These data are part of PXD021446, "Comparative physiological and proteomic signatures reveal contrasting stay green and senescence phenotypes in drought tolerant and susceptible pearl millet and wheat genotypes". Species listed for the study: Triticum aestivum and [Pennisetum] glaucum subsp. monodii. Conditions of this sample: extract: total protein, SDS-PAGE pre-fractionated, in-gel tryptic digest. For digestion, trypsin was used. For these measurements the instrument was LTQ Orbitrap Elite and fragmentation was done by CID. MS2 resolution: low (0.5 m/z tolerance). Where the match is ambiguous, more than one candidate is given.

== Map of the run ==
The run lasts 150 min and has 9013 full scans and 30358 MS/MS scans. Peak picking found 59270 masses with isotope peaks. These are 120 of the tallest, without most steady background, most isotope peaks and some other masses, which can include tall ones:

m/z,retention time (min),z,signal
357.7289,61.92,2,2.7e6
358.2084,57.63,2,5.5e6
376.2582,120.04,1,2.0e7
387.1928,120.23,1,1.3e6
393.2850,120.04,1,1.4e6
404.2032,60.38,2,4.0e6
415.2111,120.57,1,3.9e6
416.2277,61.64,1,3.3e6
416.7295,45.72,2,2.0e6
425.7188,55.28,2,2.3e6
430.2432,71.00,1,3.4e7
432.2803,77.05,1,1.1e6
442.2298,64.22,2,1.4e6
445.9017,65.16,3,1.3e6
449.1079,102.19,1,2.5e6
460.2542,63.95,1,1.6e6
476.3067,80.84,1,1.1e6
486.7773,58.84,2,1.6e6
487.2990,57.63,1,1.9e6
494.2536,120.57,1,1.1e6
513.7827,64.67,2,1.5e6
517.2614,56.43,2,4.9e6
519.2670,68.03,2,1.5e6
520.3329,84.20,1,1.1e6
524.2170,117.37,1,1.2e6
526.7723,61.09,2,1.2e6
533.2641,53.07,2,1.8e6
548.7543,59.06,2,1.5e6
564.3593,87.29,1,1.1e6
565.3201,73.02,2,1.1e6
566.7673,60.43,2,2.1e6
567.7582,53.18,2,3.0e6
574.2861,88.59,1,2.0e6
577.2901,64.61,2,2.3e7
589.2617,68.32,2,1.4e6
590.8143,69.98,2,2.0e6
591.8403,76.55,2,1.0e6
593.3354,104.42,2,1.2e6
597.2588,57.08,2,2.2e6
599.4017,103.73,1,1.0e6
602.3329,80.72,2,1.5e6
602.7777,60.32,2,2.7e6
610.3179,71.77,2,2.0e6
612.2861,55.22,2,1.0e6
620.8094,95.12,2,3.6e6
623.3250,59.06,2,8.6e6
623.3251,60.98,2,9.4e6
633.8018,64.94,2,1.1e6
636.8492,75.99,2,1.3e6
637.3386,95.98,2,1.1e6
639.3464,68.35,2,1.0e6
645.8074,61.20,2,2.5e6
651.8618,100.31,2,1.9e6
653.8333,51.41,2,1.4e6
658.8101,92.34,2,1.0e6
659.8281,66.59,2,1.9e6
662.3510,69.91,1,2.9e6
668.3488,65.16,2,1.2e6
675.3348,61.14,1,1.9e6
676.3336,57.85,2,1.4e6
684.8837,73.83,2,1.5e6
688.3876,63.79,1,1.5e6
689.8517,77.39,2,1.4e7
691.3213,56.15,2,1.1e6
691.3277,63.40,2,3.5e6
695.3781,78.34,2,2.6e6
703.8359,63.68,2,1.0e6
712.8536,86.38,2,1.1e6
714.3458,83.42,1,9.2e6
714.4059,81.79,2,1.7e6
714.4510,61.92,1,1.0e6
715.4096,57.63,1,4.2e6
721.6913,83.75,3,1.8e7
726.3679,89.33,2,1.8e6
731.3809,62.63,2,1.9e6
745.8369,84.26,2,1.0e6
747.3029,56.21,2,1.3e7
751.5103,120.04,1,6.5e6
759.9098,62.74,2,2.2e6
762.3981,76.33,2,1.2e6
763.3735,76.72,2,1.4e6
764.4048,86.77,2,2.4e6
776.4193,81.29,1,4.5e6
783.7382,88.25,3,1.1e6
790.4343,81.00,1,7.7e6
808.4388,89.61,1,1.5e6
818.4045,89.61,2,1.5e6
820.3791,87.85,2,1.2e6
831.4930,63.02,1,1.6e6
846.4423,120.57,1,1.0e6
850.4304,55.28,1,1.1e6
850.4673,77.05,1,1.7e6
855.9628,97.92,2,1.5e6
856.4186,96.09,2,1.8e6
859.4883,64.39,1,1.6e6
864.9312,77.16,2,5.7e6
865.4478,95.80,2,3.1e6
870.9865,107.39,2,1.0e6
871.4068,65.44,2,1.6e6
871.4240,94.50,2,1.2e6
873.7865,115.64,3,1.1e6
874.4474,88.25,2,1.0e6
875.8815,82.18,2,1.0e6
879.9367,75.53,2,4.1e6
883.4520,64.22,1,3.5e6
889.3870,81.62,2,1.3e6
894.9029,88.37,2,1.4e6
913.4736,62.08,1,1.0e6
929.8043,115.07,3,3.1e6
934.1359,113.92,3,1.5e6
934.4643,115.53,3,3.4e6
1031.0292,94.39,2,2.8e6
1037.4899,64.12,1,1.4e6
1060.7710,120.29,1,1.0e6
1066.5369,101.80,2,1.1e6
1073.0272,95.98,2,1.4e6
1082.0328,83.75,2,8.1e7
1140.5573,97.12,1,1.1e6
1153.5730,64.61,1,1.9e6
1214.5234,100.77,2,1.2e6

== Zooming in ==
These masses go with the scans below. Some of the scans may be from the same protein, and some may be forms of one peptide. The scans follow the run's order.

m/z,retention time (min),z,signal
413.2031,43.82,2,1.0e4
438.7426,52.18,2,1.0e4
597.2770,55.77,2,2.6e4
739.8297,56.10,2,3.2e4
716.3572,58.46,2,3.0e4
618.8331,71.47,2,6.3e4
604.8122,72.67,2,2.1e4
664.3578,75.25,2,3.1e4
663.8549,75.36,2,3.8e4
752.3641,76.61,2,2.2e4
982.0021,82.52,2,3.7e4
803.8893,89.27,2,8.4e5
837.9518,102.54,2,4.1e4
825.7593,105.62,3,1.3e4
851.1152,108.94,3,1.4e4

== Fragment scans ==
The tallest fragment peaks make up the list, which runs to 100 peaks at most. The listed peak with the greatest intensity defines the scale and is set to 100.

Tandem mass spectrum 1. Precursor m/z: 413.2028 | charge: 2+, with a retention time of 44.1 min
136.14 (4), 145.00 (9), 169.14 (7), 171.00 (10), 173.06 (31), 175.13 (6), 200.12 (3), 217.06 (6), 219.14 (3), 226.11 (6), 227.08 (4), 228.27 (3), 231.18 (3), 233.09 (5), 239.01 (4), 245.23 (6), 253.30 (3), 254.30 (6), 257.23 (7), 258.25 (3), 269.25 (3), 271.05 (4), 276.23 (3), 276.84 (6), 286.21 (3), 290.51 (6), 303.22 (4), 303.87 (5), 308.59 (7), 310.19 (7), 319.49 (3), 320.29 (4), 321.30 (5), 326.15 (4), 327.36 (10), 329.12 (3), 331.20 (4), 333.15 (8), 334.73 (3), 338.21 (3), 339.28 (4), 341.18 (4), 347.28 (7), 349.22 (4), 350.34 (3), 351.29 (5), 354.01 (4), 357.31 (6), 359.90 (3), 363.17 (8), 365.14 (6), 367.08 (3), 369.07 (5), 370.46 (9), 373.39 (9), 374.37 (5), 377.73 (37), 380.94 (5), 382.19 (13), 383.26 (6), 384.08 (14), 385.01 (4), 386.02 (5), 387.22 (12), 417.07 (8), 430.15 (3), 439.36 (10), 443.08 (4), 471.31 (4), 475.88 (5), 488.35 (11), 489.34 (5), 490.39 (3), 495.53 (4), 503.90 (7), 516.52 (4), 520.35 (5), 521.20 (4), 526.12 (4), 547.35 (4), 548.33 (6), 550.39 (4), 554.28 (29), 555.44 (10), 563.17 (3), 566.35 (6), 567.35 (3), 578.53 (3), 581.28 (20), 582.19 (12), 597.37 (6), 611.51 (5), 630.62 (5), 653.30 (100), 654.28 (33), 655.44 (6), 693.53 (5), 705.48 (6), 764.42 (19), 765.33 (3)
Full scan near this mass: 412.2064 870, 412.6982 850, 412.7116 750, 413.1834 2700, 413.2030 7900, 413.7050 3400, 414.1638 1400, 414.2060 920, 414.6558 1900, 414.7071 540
Leading candidate: ATVDYEK
Posterior probability: 95%
Other candidates: none
Source protein: S-adenosylmethionine synthase (CFC21_041219, A0A9R1JTX1, Triticum aestivum)
Explained peaks: 276.23 y2 +EK, 439.36 y3 +Y, 554.28 y4 +D, 653.30 y5 +V, 327.36 y5++, 377.73 y6++ +T, 173.06 b2 +AT, 387.22 b4 +VD, 145.00 a2, 136.14 immonium Y, 555.44 y4 iso1, 654.28 y5 iso1

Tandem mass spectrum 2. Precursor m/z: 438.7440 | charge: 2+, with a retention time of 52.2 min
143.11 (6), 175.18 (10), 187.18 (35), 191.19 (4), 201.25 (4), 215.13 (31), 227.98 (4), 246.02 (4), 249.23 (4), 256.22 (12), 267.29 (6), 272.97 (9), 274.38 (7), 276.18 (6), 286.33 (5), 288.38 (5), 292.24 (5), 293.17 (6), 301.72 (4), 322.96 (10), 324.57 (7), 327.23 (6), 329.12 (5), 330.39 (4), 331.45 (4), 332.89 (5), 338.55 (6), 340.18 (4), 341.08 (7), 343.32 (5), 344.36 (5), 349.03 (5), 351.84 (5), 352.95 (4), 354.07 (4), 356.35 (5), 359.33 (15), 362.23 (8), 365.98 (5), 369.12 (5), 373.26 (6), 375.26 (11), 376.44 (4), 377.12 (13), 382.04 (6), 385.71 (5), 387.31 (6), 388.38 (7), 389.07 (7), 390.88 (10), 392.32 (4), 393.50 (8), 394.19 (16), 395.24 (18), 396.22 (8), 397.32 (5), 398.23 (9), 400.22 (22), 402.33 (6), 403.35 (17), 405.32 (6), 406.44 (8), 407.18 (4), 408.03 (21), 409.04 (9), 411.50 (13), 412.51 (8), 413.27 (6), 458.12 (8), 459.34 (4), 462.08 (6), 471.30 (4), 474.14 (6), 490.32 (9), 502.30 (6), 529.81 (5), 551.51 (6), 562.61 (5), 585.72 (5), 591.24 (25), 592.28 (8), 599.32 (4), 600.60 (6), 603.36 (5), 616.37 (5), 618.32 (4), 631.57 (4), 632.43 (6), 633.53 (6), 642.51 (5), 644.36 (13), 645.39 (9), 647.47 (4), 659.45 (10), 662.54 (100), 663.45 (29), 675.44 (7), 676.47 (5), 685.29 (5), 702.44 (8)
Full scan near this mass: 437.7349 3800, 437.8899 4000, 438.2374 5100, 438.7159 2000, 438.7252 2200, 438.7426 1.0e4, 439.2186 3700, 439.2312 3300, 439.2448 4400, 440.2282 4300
Leading candidate: TLATDVTR
Posterior probability: 99%
Other candidates: none
Source protein: phenylalanine--tRNA ligase (CFC21_089385, A0A9R1IMN0, Triticum aestivum)
Explained peaks: 175.18 y1 +R, 276.18 y2 +T, 375.26 y3 +V, 490.32 y4 +D, 591.24 y5 +T, 662.54 y6 +A, 215.13 b2 +TL, 387.31 b4 +AT, 502.30 b5 +D, 702.44 b7 +VT, 644.36 y6-H2O, 187.18 a2, 376.44 y3 iso1, 592.28 y5 iso1, 663.45 y6 iso1

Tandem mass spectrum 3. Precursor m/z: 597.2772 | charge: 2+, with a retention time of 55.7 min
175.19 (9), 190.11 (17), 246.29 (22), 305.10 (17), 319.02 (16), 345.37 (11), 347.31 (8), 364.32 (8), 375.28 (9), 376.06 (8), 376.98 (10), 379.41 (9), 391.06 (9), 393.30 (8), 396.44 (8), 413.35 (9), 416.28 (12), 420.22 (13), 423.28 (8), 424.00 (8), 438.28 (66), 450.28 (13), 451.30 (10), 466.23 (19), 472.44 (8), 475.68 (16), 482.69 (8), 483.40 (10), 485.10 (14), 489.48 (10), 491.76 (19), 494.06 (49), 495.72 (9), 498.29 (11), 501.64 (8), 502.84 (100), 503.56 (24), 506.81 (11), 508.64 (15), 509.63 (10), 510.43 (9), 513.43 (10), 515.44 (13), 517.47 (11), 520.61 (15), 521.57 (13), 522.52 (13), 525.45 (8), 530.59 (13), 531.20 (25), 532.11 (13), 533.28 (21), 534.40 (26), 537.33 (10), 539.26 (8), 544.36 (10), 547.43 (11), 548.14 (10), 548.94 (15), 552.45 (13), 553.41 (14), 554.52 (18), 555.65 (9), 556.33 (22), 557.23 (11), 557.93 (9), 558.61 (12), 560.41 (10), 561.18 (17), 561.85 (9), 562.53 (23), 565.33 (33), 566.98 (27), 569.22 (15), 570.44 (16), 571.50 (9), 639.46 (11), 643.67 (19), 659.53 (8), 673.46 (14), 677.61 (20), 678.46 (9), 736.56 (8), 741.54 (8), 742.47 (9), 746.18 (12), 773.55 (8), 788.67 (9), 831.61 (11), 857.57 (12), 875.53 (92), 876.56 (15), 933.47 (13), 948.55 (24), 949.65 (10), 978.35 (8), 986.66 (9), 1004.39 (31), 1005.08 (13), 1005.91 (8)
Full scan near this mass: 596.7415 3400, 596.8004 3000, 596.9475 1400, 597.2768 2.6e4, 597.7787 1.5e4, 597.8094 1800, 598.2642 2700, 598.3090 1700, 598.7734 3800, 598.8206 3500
Leading candidate: (+42.01)-M(+15.99)EPTSSSAVAR
Posterior probability: 99%
Other candidates: none
Source protein: MPN domain-containing protein (CFC21_032175, A0A9R1JIQ3, Triticum aestivum)
Explained peaks: 175.19 y1 +R, 246.29 y2 +A, 345.37 y3 +V, 677.61 y7, 875.53 y9 +PT, 438.28 y9++, 1004.39 y10 +E, 502.84 y10++, 190.11 b1 +(+42.01)-M(+15.99), 319.02 b2 +E, 948.55 b9, 659.53 y7-H2O, 494.06 y10-H2O++, 416.28 y4 or b3, 678.46 y7 iso1, 876.56 y9 iso1, 949.65 b9 iso1

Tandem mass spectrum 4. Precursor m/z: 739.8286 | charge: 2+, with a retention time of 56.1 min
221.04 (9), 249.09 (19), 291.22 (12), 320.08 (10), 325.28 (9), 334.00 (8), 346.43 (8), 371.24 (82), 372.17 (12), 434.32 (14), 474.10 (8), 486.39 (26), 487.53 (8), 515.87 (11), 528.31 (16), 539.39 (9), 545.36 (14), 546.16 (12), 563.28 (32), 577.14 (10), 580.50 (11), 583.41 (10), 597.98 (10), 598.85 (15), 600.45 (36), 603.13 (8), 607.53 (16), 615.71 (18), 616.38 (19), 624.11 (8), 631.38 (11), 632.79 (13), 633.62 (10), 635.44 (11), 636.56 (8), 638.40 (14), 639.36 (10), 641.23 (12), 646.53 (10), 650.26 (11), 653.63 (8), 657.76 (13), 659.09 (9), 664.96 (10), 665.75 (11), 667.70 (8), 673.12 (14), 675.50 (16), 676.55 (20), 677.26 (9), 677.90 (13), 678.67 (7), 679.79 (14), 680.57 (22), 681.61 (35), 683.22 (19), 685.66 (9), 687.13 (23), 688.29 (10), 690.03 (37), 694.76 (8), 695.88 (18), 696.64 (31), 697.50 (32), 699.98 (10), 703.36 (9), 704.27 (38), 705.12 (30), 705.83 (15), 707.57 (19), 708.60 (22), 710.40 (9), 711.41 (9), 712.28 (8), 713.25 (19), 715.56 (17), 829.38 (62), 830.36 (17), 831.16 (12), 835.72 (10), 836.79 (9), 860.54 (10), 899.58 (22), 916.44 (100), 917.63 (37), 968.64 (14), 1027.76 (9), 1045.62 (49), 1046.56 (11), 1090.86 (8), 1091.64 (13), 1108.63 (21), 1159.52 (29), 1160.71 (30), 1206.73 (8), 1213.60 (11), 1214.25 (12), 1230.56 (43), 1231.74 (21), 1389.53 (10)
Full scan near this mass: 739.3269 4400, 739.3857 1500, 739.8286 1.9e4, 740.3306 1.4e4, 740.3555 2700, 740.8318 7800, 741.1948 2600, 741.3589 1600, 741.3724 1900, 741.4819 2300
Leading candidate: TFANESNDNDPVR
Posterior probability: 99%
Other candidates: none
Source protein: TFIIB-type domain-containing protein (LOC543374, A0A1D5Z480, Triticum aestivum)
Explained peaks: 371.24 y3 +PVR, 486.39 y4 +D, 600.45 y5 +N, 829.38 y7 +ND, 916.44 y8 +S, 1045.62 y9 +E, 1159.52 y10 +N, 580.50 y10++, 1230.56 y11 +A, 249.09 b2 +TF, 320.08 b3 +A, 434.32 b4 +N, 563.28 b5 +E, 650.26 b6 +S, 545.36 b5-H2O, 372.17 y3 iso1, 487.53 y4 iso1, 830.36 y7 iso1, 917.63 y8 iso1, 1046.56 y9 iso1, 1231.74 y11 iso1

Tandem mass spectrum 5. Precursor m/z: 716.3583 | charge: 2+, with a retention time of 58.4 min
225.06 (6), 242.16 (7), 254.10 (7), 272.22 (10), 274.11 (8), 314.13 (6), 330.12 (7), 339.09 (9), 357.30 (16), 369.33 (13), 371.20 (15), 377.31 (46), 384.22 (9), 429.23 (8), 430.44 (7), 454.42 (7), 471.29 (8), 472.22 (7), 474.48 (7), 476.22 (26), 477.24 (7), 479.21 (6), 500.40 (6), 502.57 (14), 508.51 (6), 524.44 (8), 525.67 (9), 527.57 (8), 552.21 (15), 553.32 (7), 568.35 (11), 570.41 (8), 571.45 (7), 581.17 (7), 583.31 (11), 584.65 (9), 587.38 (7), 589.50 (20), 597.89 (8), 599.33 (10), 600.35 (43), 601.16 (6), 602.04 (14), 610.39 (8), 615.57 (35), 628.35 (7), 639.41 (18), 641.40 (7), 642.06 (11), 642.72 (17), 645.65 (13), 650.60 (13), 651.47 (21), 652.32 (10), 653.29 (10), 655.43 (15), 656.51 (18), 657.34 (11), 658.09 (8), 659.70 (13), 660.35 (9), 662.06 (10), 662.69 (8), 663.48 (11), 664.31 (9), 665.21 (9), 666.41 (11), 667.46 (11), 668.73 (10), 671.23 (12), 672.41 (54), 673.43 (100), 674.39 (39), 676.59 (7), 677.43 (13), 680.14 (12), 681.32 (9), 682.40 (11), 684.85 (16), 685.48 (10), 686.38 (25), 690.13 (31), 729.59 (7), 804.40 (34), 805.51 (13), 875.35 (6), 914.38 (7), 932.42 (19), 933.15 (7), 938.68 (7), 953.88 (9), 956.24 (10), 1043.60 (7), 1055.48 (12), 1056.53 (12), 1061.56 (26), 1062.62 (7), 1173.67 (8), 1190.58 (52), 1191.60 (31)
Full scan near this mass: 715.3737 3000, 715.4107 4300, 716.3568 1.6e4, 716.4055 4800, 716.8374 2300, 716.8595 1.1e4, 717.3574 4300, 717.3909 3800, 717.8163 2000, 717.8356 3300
Leading candidate: IQEEQTNLVSDR
Posterior probability: 50%
Other candidates: IQEEQTNIVSDR 50%
Source protein: OTU domain-containing protein (CFC21_064411, A0A9R1H1Q8, Triticum aestivum)
Explained peaks (top candidate): 377.31 y3 +SDR, 476.22 y4 +V, 804.40 y7 +TNL, 932.42 y8 +Q, 1061.56 y9 +E, 1190.58 y10 +E, 242.16 b2 +IQ, 371.20 b3 +E, 628.35 b5 +EQ, 1055.48 b9, 686.38 y6-NH3, 1043.60 y9-H2O, 225.06 b2-NH3, 610.39 b5-H2O, 600.35 a5, 477.24 y4 iso1, 805.51 y7 iso1, 1062.62 y9 iso1, 1191.60 y10 iso1

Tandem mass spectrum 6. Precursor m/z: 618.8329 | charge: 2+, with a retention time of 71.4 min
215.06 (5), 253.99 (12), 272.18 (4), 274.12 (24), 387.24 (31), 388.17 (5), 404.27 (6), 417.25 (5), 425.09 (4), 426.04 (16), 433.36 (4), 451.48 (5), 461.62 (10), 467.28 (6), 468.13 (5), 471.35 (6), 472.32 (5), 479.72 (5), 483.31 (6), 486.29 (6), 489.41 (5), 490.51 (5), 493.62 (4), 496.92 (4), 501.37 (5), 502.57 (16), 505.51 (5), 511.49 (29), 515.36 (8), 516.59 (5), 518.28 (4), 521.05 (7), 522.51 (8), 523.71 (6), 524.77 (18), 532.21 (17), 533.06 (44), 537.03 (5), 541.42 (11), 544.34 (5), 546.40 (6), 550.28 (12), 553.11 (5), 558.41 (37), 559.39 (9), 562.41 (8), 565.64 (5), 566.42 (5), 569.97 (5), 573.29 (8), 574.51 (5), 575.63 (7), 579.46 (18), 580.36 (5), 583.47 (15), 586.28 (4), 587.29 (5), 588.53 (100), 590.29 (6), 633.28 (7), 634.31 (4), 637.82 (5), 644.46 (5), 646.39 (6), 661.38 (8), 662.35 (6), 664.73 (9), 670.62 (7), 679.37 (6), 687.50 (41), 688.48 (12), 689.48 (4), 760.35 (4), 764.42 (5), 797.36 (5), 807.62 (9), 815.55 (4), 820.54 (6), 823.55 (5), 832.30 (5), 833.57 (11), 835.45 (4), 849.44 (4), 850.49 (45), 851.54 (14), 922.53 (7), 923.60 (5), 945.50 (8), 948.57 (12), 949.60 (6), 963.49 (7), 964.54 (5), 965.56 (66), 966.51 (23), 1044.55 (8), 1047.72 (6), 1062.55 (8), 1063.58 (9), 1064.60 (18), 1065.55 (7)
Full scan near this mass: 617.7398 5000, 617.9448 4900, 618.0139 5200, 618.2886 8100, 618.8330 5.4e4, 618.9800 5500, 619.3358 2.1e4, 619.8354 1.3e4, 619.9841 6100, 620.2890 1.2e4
Leading candidate: unassigned

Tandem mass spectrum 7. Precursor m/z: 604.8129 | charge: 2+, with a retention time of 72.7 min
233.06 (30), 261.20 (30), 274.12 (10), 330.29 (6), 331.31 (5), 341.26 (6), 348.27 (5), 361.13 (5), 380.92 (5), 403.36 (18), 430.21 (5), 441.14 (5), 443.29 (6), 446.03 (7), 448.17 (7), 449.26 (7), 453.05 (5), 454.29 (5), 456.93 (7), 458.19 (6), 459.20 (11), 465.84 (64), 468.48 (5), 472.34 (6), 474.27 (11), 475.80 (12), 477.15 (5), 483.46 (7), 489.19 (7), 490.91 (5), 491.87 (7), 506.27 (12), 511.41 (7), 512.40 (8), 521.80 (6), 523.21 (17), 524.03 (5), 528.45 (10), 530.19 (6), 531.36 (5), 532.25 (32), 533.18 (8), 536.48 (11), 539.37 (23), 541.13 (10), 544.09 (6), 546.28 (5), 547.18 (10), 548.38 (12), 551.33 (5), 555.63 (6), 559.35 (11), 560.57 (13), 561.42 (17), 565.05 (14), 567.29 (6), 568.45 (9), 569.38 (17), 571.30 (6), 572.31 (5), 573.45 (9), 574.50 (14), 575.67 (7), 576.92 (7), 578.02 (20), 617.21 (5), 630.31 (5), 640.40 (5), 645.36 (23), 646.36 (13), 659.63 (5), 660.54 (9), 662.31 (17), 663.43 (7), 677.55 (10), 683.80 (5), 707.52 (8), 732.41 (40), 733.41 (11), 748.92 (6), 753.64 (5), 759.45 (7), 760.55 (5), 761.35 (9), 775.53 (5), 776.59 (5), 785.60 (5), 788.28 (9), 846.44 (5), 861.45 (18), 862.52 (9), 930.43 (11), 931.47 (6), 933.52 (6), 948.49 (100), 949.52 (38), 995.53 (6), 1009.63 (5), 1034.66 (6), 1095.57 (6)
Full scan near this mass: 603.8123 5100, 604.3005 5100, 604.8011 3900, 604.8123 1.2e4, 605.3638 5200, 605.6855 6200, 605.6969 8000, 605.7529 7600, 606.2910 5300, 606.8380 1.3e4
Leading candidate: IFSESLEEVR
Posterior probability: 99%
Other candidates: none
Source protein: Triticain gamma (CFC21_065851, A0A3B6KJ70, Triticum aestivum)
Explained peaks: 274.12 y2 +VR, 403.36 y3 +E, 532.25 y4 +E, 645.36 y5 +L, 732.41 y6 +S, 861.45 y7 +E, 948.49 y8 +S, 1095.57 y9 +F, 548.38 y9++, 261.20 b2 +IF, 348.27 b3 +S, 1034.66 b9, 930.43 y8-H2O, 465.84 y8-H2O++, 330.29 b3-H2O, 459.20 b4-H2O, 546.28 b5-H2O, 533.18 y4 iso1, 733.41 y6 iso1, 862.52 y7 iso1, 949.52 y8 iso1

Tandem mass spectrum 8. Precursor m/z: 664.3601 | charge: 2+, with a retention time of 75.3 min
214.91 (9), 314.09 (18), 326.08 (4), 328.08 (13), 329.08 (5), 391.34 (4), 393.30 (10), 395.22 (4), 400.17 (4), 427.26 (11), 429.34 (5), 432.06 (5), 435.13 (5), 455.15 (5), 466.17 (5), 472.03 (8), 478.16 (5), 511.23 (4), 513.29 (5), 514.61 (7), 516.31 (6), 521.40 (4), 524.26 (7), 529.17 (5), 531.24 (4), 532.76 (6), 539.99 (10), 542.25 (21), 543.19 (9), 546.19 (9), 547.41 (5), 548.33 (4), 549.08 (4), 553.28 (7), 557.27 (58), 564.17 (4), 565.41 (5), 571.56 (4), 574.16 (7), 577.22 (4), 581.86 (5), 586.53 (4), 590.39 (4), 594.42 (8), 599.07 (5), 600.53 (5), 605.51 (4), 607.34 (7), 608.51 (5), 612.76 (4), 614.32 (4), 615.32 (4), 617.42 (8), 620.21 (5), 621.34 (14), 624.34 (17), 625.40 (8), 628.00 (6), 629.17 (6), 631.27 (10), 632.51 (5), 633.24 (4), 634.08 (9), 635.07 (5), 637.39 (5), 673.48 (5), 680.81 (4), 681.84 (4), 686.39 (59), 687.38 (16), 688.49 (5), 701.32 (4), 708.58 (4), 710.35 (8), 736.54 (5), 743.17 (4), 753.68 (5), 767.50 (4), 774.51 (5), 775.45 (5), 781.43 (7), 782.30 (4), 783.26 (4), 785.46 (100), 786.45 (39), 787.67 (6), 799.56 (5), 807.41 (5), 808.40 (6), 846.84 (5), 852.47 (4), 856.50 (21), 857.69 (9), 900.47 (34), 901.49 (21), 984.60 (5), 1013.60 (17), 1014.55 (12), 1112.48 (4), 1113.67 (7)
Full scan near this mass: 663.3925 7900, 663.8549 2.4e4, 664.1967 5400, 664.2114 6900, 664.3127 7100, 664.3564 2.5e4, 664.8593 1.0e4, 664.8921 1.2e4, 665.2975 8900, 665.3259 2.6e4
Leading candidate: DVVLDPAANVSAR at M+1
Posterior probability: 90%
Other candidates: none
Source protein: Alpha/beta hydrolase fold-3 domain-containing protein (CFC21_031024, A0A9R1JHY8, Triticum aestivum)
Explained peaks: 546.19 y5, 617.42 y6 +A, 785.46 y8 +PA, 393.30 y8++, 900.47 y9 +D, 1013.60 y10 +L, 557.27 y11++ +V, 214.91 b2 +DV, 314.09 b3 +V, 427.26 b4 +L, 542.25 b5 +D, 710.35 b7 +PA, 781.43 b8 +A, 767.50 y8-H2O, 524.26 b5-H2O, 621.34 b6-H2O, 543.19 b5 iso1, 782.30 b8 iso1, 786.45 y8 iso1, 901.49 y9 iso1, 1014.55 y10 iso1

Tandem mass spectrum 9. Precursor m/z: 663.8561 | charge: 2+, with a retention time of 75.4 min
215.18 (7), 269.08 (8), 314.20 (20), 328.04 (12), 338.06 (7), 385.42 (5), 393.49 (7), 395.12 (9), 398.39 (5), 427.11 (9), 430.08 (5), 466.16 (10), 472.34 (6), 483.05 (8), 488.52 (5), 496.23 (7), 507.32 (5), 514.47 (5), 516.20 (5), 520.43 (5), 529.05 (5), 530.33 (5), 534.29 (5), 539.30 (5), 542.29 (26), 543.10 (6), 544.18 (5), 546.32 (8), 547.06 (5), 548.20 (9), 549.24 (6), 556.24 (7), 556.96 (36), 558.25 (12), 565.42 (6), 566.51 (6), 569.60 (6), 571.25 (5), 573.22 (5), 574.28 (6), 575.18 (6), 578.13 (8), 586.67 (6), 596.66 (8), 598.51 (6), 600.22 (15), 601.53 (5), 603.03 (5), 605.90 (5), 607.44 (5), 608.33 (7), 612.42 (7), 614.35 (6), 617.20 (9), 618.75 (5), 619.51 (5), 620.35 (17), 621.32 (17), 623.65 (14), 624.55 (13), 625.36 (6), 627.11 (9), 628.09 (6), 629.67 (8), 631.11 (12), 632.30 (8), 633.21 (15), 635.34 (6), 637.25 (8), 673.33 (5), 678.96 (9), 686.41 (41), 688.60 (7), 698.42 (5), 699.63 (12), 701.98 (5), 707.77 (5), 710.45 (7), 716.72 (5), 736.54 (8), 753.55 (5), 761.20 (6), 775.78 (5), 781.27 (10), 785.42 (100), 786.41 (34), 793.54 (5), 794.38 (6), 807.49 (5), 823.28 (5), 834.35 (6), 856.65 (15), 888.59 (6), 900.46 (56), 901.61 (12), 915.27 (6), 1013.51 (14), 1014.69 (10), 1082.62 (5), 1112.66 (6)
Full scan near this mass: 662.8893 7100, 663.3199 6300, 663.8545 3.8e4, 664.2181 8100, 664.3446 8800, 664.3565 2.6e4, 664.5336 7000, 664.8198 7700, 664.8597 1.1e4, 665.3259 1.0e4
Leading candidate: DVVLDPAANVSAR
Posterior probability: 99%
Other candidates: none
Source protein: Alpha/beta hydrolase fold-3 domain-containing protein (CFC21_031024, A0A9R1JHY8, Triticum aestivum)
Explained peaks: 546.32 y5, 617.20 y6 +A, 785.42 y8 +PA, 900.46 y9 +D, 1013.51 y10 +L, 1112.66 y11 +V, 556.96 y11++, 215.18 b2 +DV, 314.20 b3 +V, 427.11 b4 +L, 542.29 b5 +D, 710.45 b7 +PA, 781.27 b8 +A, 600.22 y6-NH3, 621.32 b6-H2O, 543.10 b5 iso1, 786.41 y8 iso1, 901.61 y9 iso1, 1014.69 y10 iso1

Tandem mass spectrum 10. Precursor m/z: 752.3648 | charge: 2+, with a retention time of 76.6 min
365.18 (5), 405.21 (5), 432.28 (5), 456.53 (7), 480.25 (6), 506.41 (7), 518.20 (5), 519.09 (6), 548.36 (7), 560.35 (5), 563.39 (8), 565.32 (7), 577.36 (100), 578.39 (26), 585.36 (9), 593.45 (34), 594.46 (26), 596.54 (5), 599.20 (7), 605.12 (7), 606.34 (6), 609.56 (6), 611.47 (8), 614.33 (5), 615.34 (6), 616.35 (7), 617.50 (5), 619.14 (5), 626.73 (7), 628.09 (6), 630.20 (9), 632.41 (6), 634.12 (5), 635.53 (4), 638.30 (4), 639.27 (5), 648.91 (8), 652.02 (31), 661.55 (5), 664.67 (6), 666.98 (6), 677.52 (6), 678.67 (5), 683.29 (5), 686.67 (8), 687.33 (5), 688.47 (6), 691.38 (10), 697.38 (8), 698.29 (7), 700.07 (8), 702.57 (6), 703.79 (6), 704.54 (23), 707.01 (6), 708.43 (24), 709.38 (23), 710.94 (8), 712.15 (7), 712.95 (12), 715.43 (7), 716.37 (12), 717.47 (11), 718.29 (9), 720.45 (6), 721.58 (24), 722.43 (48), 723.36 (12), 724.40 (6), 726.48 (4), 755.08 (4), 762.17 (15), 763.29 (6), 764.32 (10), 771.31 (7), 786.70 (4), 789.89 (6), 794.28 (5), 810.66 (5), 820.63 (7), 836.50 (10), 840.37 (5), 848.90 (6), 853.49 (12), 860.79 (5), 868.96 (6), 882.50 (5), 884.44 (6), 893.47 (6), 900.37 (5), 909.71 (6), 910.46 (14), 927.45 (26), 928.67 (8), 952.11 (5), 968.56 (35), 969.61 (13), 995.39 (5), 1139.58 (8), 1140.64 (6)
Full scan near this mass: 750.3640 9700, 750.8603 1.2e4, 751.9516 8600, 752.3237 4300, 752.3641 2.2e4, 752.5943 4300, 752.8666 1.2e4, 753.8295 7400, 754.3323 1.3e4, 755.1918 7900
Leading candidate: NSYK(+43.01)DLYPYAAR
Posterior probability: 90%
Other candidates: none
Source protein: TFIIB-type domain-containing protein (LOC543374, A0A1D5Z480, Triticum aestivum)
Explained peaks: 480.25 y4, 577.36 y5 +P, 853.49 y7 +LY, 968.56 y8 +D, 1139.58 y9 +K(+43.01), 652.02 y10++ +Y, 365.18 b3 +NSY, 764.32 b6 +K(+43.01)DL, 927.45 b7 +Y, 560.35 y5-NH3, 836.50 y7-NH3, 518.20 b4-H2O, 910.46 b7-NH3, 578.39 y5 iso1, 969.61 y8 iso1, 1140.64 y9 iso1

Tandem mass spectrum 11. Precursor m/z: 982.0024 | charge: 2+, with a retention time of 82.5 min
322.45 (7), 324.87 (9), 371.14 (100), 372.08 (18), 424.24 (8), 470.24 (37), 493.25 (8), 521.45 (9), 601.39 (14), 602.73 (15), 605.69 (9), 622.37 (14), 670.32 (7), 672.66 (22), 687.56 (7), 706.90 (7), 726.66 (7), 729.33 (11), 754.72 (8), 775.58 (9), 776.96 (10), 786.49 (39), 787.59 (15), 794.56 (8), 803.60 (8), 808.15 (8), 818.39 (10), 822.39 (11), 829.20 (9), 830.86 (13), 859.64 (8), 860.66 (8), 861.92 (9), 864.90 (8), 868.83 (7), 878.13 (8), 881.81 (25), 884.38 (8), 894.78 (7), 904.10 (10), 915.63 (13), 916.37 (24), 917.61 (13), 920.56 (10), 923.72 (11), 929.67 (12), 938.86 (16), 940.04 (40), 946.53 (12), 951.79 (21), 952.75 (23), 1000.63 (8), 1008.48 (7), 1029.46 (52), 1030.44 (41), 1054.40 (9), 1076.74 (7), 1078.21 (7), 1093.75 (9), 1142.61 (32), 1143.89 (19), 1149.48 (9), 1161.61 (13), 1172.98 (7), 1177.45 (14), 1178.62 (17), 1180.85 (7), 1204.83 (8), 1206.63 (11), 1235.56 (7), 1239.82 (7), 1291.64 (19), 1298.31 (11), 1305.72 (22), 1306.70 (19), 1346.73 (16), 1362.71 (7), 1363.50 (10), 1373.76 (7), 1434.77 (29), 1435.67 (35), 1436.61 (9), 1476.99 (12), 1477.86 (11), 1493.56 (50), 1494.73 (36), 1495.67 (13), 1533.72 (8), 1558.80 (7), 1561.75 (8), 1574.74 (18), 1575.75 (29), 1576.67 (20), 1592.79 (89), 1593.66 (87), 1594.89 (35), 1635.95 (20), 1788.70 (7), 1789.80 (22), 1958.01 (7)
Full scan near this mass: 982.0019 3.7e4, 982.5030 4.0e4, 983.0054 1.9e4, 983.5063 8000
Leading candidate: TQVTVEYLNEGGAMVPVR
Posterior probability: 99%
Other candidates: none
Source protein: S-adenosylmethionine synthase (CFC21_041219, A0A9R1JTX1, Triticum aestivum)
Explained peaks: 371.14 y3 +PVR, 470.24 y4 +V, 601.39 y5 +M, 729.33 y7 +GA, 786.49 y8 +G, 915.63 y9 +E, 1029.46 y10 +N, 1142.61 y11 +L, 1305.72 y12 +Y, 1434.77 y13 +E, 1533.72 y14 +V, 1177.45 b10, 1291.64 b12 +GG, 1362.71 b13 +A, 1493.56 b14 +M, 1592.79 b15 +V, 1788.70 b17 +PV, 803.60 b7-H2O, 916.37 b8-H2O, 1574.74 b15-H2O, 1575.75 b15-NH3, 1206.63 a11, 372.08 y3 iso1, 787.59 y8 iso1, 1030.44 y10 iso1, 1306.70 y12 iso1, 1494.73 b14 iso1, 1576.67 b15-NH3 iso1, 1593.66 b15 iso1

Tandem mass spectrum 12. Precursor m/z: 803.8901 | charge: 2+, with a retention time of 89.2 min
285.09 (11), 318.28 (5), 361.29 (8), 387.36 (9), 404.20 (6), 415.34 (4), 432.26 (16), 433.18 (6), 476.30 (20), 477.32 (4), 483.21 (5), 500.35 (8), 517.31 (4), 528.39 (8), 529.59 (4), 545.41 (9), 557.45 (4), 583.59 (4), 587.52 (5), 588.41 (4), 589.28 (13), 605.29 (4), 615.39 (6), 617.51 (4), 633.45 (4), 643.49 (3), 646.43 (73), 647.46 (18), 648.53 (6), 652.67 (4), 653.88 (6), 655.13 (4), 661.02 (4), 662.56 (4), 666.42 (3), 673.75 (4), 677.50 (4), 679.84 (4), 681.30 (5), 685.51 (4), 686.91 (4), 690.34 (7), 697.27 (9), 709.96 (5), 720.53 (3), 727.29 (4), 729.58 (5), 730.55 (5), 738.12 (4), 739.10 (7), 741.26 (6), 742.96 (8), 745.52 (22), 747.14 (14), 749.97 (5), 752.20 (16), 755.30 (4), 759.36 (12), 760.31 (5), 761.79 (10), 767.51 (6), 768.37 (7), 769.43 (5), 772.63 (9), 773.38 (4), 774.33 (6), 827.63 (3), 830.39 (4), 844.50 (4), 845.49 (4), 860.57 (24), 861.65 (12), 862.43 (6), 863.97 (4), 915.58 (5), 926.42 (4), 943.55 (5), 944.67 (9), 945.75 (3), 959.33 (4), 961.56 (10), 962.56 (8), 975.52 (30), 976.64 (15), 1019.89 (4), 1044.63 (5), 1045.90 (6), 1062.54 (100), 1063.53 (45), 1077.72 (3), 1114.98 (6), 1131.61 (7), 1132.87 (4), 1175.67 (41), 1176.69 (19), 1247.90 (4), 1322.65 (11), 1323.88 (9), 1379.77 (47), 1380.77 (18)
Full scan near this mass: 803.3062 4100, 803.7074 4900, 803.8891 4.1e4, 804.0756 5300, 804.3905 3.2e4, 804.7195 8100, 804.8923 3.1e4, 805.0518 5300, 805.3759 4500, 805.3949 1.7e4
Leading candidate: NIGFISDDVGLDADR
Posterior probability: 99%
Other candidates: none
Source protein: S-adenosylmethionine synthase (CFC21_041219, A0A9R1JTX1, Triticum aestivum)
Explained peaks: 361.29 y3 +ADR, 476.30 y4 +D, 589.28 y5 +L, 646.43 y6 +G, 745.52 y7 +V, 860.57 y8 +D, 975.52 y9 +D, 1062.54 y10 +S, 1175.67 y11 +I, 1322.65 y12 +F, 1379.77 y13 +G, 747.14 y14++ +I, 285.09 b3 +NIG, 432.26 b4 +F, 545.41 b5 +I, 961.56 b9, 1131.61 b11 +GL, 1044.63 y10-H2O, 415.34 b4-NH3, 528.39 b5-NH3, 615.39 b6-NH3, 844.50 b8-H2O, 845.49 b8-NH3, 943.55 b9-H2O, 517.31 a5, 433.18 b4 iso1, 477.32 y4 iso1, 647.46 y6 iso1, 861.65 y8 iso1, 976.64 y9 iso1, 1063.53 y10 iso1, 1176.69 y11 iso1, 1380.77 y13 iso1

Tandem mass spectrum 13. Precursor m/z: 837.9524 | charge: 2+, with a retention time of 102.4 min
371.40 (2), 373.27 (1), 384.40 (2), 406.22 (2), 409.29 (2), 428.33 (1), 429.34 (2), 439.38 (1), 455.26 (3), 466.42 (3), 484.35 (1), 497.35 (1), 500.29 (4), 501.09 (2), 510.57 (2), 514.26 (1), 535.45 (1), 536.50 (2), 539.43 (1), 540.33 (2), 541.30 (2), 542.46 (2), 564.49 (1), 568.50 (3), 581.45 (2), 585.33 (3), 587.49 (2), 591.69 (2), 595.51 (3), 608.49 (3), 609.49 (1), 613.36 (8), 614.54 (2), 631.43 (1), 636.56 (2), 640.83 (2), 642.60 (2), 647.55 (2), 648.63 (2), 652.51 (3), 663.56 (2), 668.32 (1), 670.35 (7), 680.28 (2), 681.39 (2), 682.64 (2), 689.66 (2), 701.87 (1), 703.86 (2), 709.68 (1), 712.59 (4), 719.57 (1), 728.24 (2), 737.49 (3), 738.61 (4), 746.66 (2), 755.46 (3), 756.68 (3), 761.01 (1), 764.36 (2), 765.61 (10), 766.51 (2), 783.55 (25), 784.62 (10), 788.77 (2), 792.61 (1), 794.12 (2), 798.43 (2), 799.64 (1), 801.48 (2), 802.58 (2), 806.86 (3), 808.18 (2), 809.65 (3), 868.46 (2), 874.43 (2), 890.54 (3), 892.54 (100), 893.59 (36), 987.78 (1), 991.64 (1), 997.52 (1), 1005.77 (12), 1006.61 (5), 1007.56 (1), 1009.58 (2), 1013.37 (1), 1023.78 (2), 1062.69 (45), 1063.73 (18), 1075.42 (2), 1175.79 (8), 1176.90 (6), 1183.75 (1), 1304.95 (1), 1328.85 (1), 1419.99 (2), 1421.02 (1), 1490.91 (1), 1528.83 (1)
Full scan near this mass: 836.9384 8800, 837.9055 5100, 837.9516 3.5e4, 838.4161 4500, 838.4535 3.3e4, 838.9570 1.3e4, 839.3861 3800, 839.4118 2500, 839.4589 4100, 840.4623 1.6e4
Leading candidate: ALADEIGIPFLETSAK
Posterior probability: 99%
Other candidates: none
Source protein: Uncharacterized protein (CFC21_035285, A0A9R1FIR0, Triticum aestivum)
Explained peaks: 406.22 y4, 892.54 y8, 1005.77 y9 +I, 1062.69 y10 +G, 1175.79 y11 +I, 371.40 b4, 500.29 b5 +E, 613.36 b6 +I, 670.35 b7 +G, 783.55 b8 +I, 595.51 b6-H2O, 652.51 b7-H2O, 765.61 b8-H2O, 585.33 a6, 755.46 a8, 614.54 b6 iso1, 766.51 b8-H2O iso1, 784.62 b8 iso1, 893.59 y8 iso1, 1006.61 y9 iso1, 1063.73 y10 iso1, 1176.90 y11 iso1

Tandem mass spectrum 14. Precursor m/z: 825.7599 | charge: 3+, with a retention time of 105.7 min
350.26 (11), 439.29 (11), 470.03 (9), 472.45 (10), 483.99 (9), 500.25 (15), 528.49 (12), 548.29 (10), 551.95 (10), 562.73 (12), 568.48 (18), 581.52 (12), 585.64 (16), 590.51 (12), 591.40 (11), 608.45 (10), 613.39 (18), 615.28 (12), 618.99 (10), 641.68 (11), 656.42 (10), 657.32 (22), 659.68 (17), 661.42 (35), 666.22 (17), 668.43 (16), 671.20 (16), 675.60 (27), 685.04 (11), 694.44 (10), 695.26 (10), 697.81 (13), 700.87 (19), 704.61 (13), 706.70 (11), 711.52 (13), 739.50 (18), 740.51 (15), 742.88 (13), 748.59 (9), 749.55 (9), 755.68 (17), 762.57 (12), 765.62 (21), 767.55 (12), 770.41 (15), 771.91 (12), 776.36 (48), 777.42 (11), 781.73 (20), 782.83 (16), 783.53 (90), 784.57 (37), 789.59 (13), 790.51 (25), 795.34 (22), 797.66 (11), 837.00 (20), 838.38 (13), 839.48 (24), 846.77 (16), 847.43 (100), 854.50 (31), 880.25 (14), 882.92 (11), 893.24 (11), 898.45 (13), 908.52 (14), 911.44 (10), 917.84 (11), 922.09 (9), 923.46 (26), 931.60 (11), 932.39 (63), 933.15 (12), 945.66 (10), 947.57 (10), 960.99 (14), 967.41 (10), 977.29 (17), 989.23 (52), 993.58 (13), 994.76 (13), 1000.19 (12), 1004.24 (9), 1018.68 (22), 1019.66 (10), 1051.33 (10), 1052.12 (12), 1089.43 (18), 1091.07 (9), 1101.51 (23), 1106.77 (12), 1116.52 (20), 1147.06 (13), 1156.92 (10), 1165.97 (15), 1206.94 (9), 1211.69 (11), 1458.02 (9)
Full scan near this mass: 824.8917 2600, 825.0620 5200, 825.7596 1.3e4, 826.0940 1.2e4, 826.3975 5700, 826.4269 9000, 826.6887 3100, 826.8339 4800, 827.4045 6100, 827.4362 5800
Relative to scan 13, this peptide measures about 800.37 Da heavier. Recurring here: that scan's b5, b6 and b8.
Leading candidate: ALADEIGIPFLETSAK(+43.01)DATNVEK
Posterior probability: 90%
Other candidates: none
Source protein: Uncharacterized protein (CFC21_035285, A0A9R1FIR0, Triticum aestivum)
Explained peaks: 590.51 y5, 661.42 y6 +A, 776.36 y7 +D, 947.57 y8 +K(+43.01), 1018.68 y9 +A, 668.43 y12++ +ETS, 932.39 y17++, 500.25 b5, 613.39 b6 +I, 783.53 b8 +GI, 1051.33 b20++, 777.42 y7 iso1, 784.57 b8 iso1, 1019.66 y9 iso1

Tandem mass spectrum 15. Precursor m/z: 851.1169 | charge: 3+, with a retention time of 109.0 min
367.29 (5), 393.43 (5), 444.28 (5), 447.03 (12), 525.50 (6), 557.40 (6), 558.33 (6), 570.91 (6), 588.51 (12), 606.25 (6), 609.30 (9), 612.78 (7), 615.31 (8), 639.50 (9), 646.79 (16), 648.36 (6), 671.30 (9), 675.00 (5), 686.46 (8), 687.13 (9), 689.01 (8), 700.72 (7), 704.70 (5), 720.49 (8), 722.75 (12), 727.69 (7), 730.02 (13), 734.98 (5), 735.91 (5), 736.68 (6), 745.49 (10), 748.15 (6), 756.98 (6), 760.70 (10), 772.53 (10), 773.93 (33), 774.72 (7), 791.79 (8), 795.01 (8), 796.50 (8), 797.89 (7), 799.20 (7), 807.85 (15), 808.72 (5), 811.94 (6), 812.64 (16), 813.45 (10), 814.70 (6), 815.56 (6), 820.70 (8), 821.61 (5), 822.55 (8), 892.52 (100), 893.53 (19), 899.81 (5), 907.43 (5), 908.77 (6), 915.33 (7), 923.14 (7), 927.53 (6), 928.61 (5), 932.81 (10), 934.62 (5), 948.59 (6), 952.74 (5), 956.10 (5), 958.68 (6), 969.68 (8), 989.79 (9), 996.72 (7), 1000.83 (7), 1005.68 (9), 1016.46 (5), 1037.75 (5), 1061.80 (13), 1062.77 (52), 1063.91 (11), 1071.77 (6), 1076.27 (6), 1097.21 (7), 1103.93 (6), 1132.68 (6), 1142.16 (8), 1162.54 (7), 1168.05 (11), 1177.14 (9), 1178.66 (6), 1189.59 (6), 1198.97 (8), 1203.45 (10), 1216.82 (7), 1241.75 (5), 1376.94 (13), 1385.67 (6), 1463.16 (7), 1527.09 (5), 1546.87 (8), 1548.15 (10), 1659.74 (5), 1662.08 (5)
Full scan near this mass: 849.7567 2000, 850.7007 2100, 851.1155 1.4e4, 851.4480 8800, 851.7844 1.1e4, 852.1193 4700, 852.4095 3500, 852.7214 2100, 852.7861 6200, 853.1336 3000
Against scan 13, the neutral mass is about 876.44 Da heavier. Recurring here: scan 13's y8, y9 and y10. Moved by the same mass: scan 13's b5 to 1376.94 (b13 here), b7 to 1546.87 (b15 here).
Leading candidate: VVSYEAGK(+43.01)ALADEIGIPFLETSAK
Posterior probability: 85%
Other candidates: anything else 15%
Source protein: Uncharacterized protein (CFC21_035285, A0A9R1FIR0, Triticum aestivum)
Explained peaks: 892.52 y8, 447.03 y8++, 1005.68 y9 +I, 1062.77 y10 +G, 588.51 y11++ +I, 1177.14 y22++, 948.59 b9, 1061.80 b10 +L, 1132.68 b11 +A, 1376.94 b13 +DE, 689.01 b13++, 745.49 b14++ +I, 1546.87 b15 +G, 773.93 b15++, 1168.05 b22++, 1203.45 b23++ +A, 893.53 y8 iso1, 1063.91 y10 iso1

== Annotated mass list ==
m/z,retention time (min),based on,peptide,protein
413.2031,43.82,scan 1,ATVDYEK,S-adenosylmethionine synthase (A0A9R1JTX1)
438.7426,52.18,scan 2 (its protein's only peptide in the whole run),TLATDVTR,phenylalanine--tRNA ligase (A0A9R1IMN0) (rests on one peptide)
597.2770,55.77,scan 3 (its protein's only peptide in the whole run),(+42.01)-M(+15.99)EPTSSSAVAR,MPN domain-containing protein (A0A9R1JIQ3) (rests on one peptide)
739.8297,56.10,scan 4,TFANESNDNDPVR,TFIIB-type domain-containing protein (A0A1D5Z480)
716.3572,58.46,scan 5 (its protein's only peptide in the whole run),IQEEQTNLVSDR (I or L uncertain),OTU domain-containing protein (A0A9R1H1Q8) (rests on one peptide)
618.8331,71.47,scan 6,unlabelled,-
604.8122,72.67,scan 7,IFSESLEEVR,Triticain gamma (A0A3B6KJ70)
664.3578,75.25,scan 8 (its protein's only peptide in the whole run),DVVLDPAANVSAR at M+1,Alpha/beta hydrolase fold-3 domain-containing protein (A0A9R1JHY8) (rests on one peptide)
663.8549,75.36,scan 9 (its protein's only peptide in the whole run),DVVLDPAANVSAR,Alpha/beta hydrolase fold-3 domain-containing protein (A0A9R1JHY8) (rests on one peptide)
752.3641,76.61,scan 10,NSYK(+43.01)DLYPYAAR,TFIIB-type domain-containing protein (A0A1D5Z480)
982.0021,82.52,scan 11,TQVTVEYLNEGGAMVPVR,S-adenosylmethionine synthase (A0A9R1JTX1)
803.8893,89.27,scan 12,NIGFISDDVGLDADR,S-adenosylmethionine synthase (A0A9R1JTX1)
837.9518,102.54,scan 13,ALADEIGIPFLETSAK,Uncharacterized protein (A0A9R1FIR0)
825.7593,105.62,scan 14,ALADEIGIPFLETSAK(+43.01)DATNVEK,Uncharacterized protein (A0A9R1FIR0)
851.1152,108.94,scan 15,VVSYEAGK(+43.01)ALADEIGIPFLETSAK,Uncharacterized protein (A0A9R1FIR0)

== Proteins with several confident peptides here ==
- Scans 1, 11 and 12: 3 peptides of S-adenosylmethionine synthase (CFC21_041219, A0A9R1JTX1, Triticum aestivum). These scans cover residues 63-69, 77-91 and 172-189 of its 394 residues.
- Scans 4 and 10: 2 peptides of TFIIB-type domain-containing protein (LOC543374, A0A1D5Z480, Triticum aestivum). These scans cover residues 46-58 and 283-294 of its 312 residues.
- Scans 13, 14 and 15: 3 peptides of Uncharacterized protein (CFC21_035285, A0A9R1FIR0, Triticum aestivum). These scans cover residues 130-160 of its 203 residues.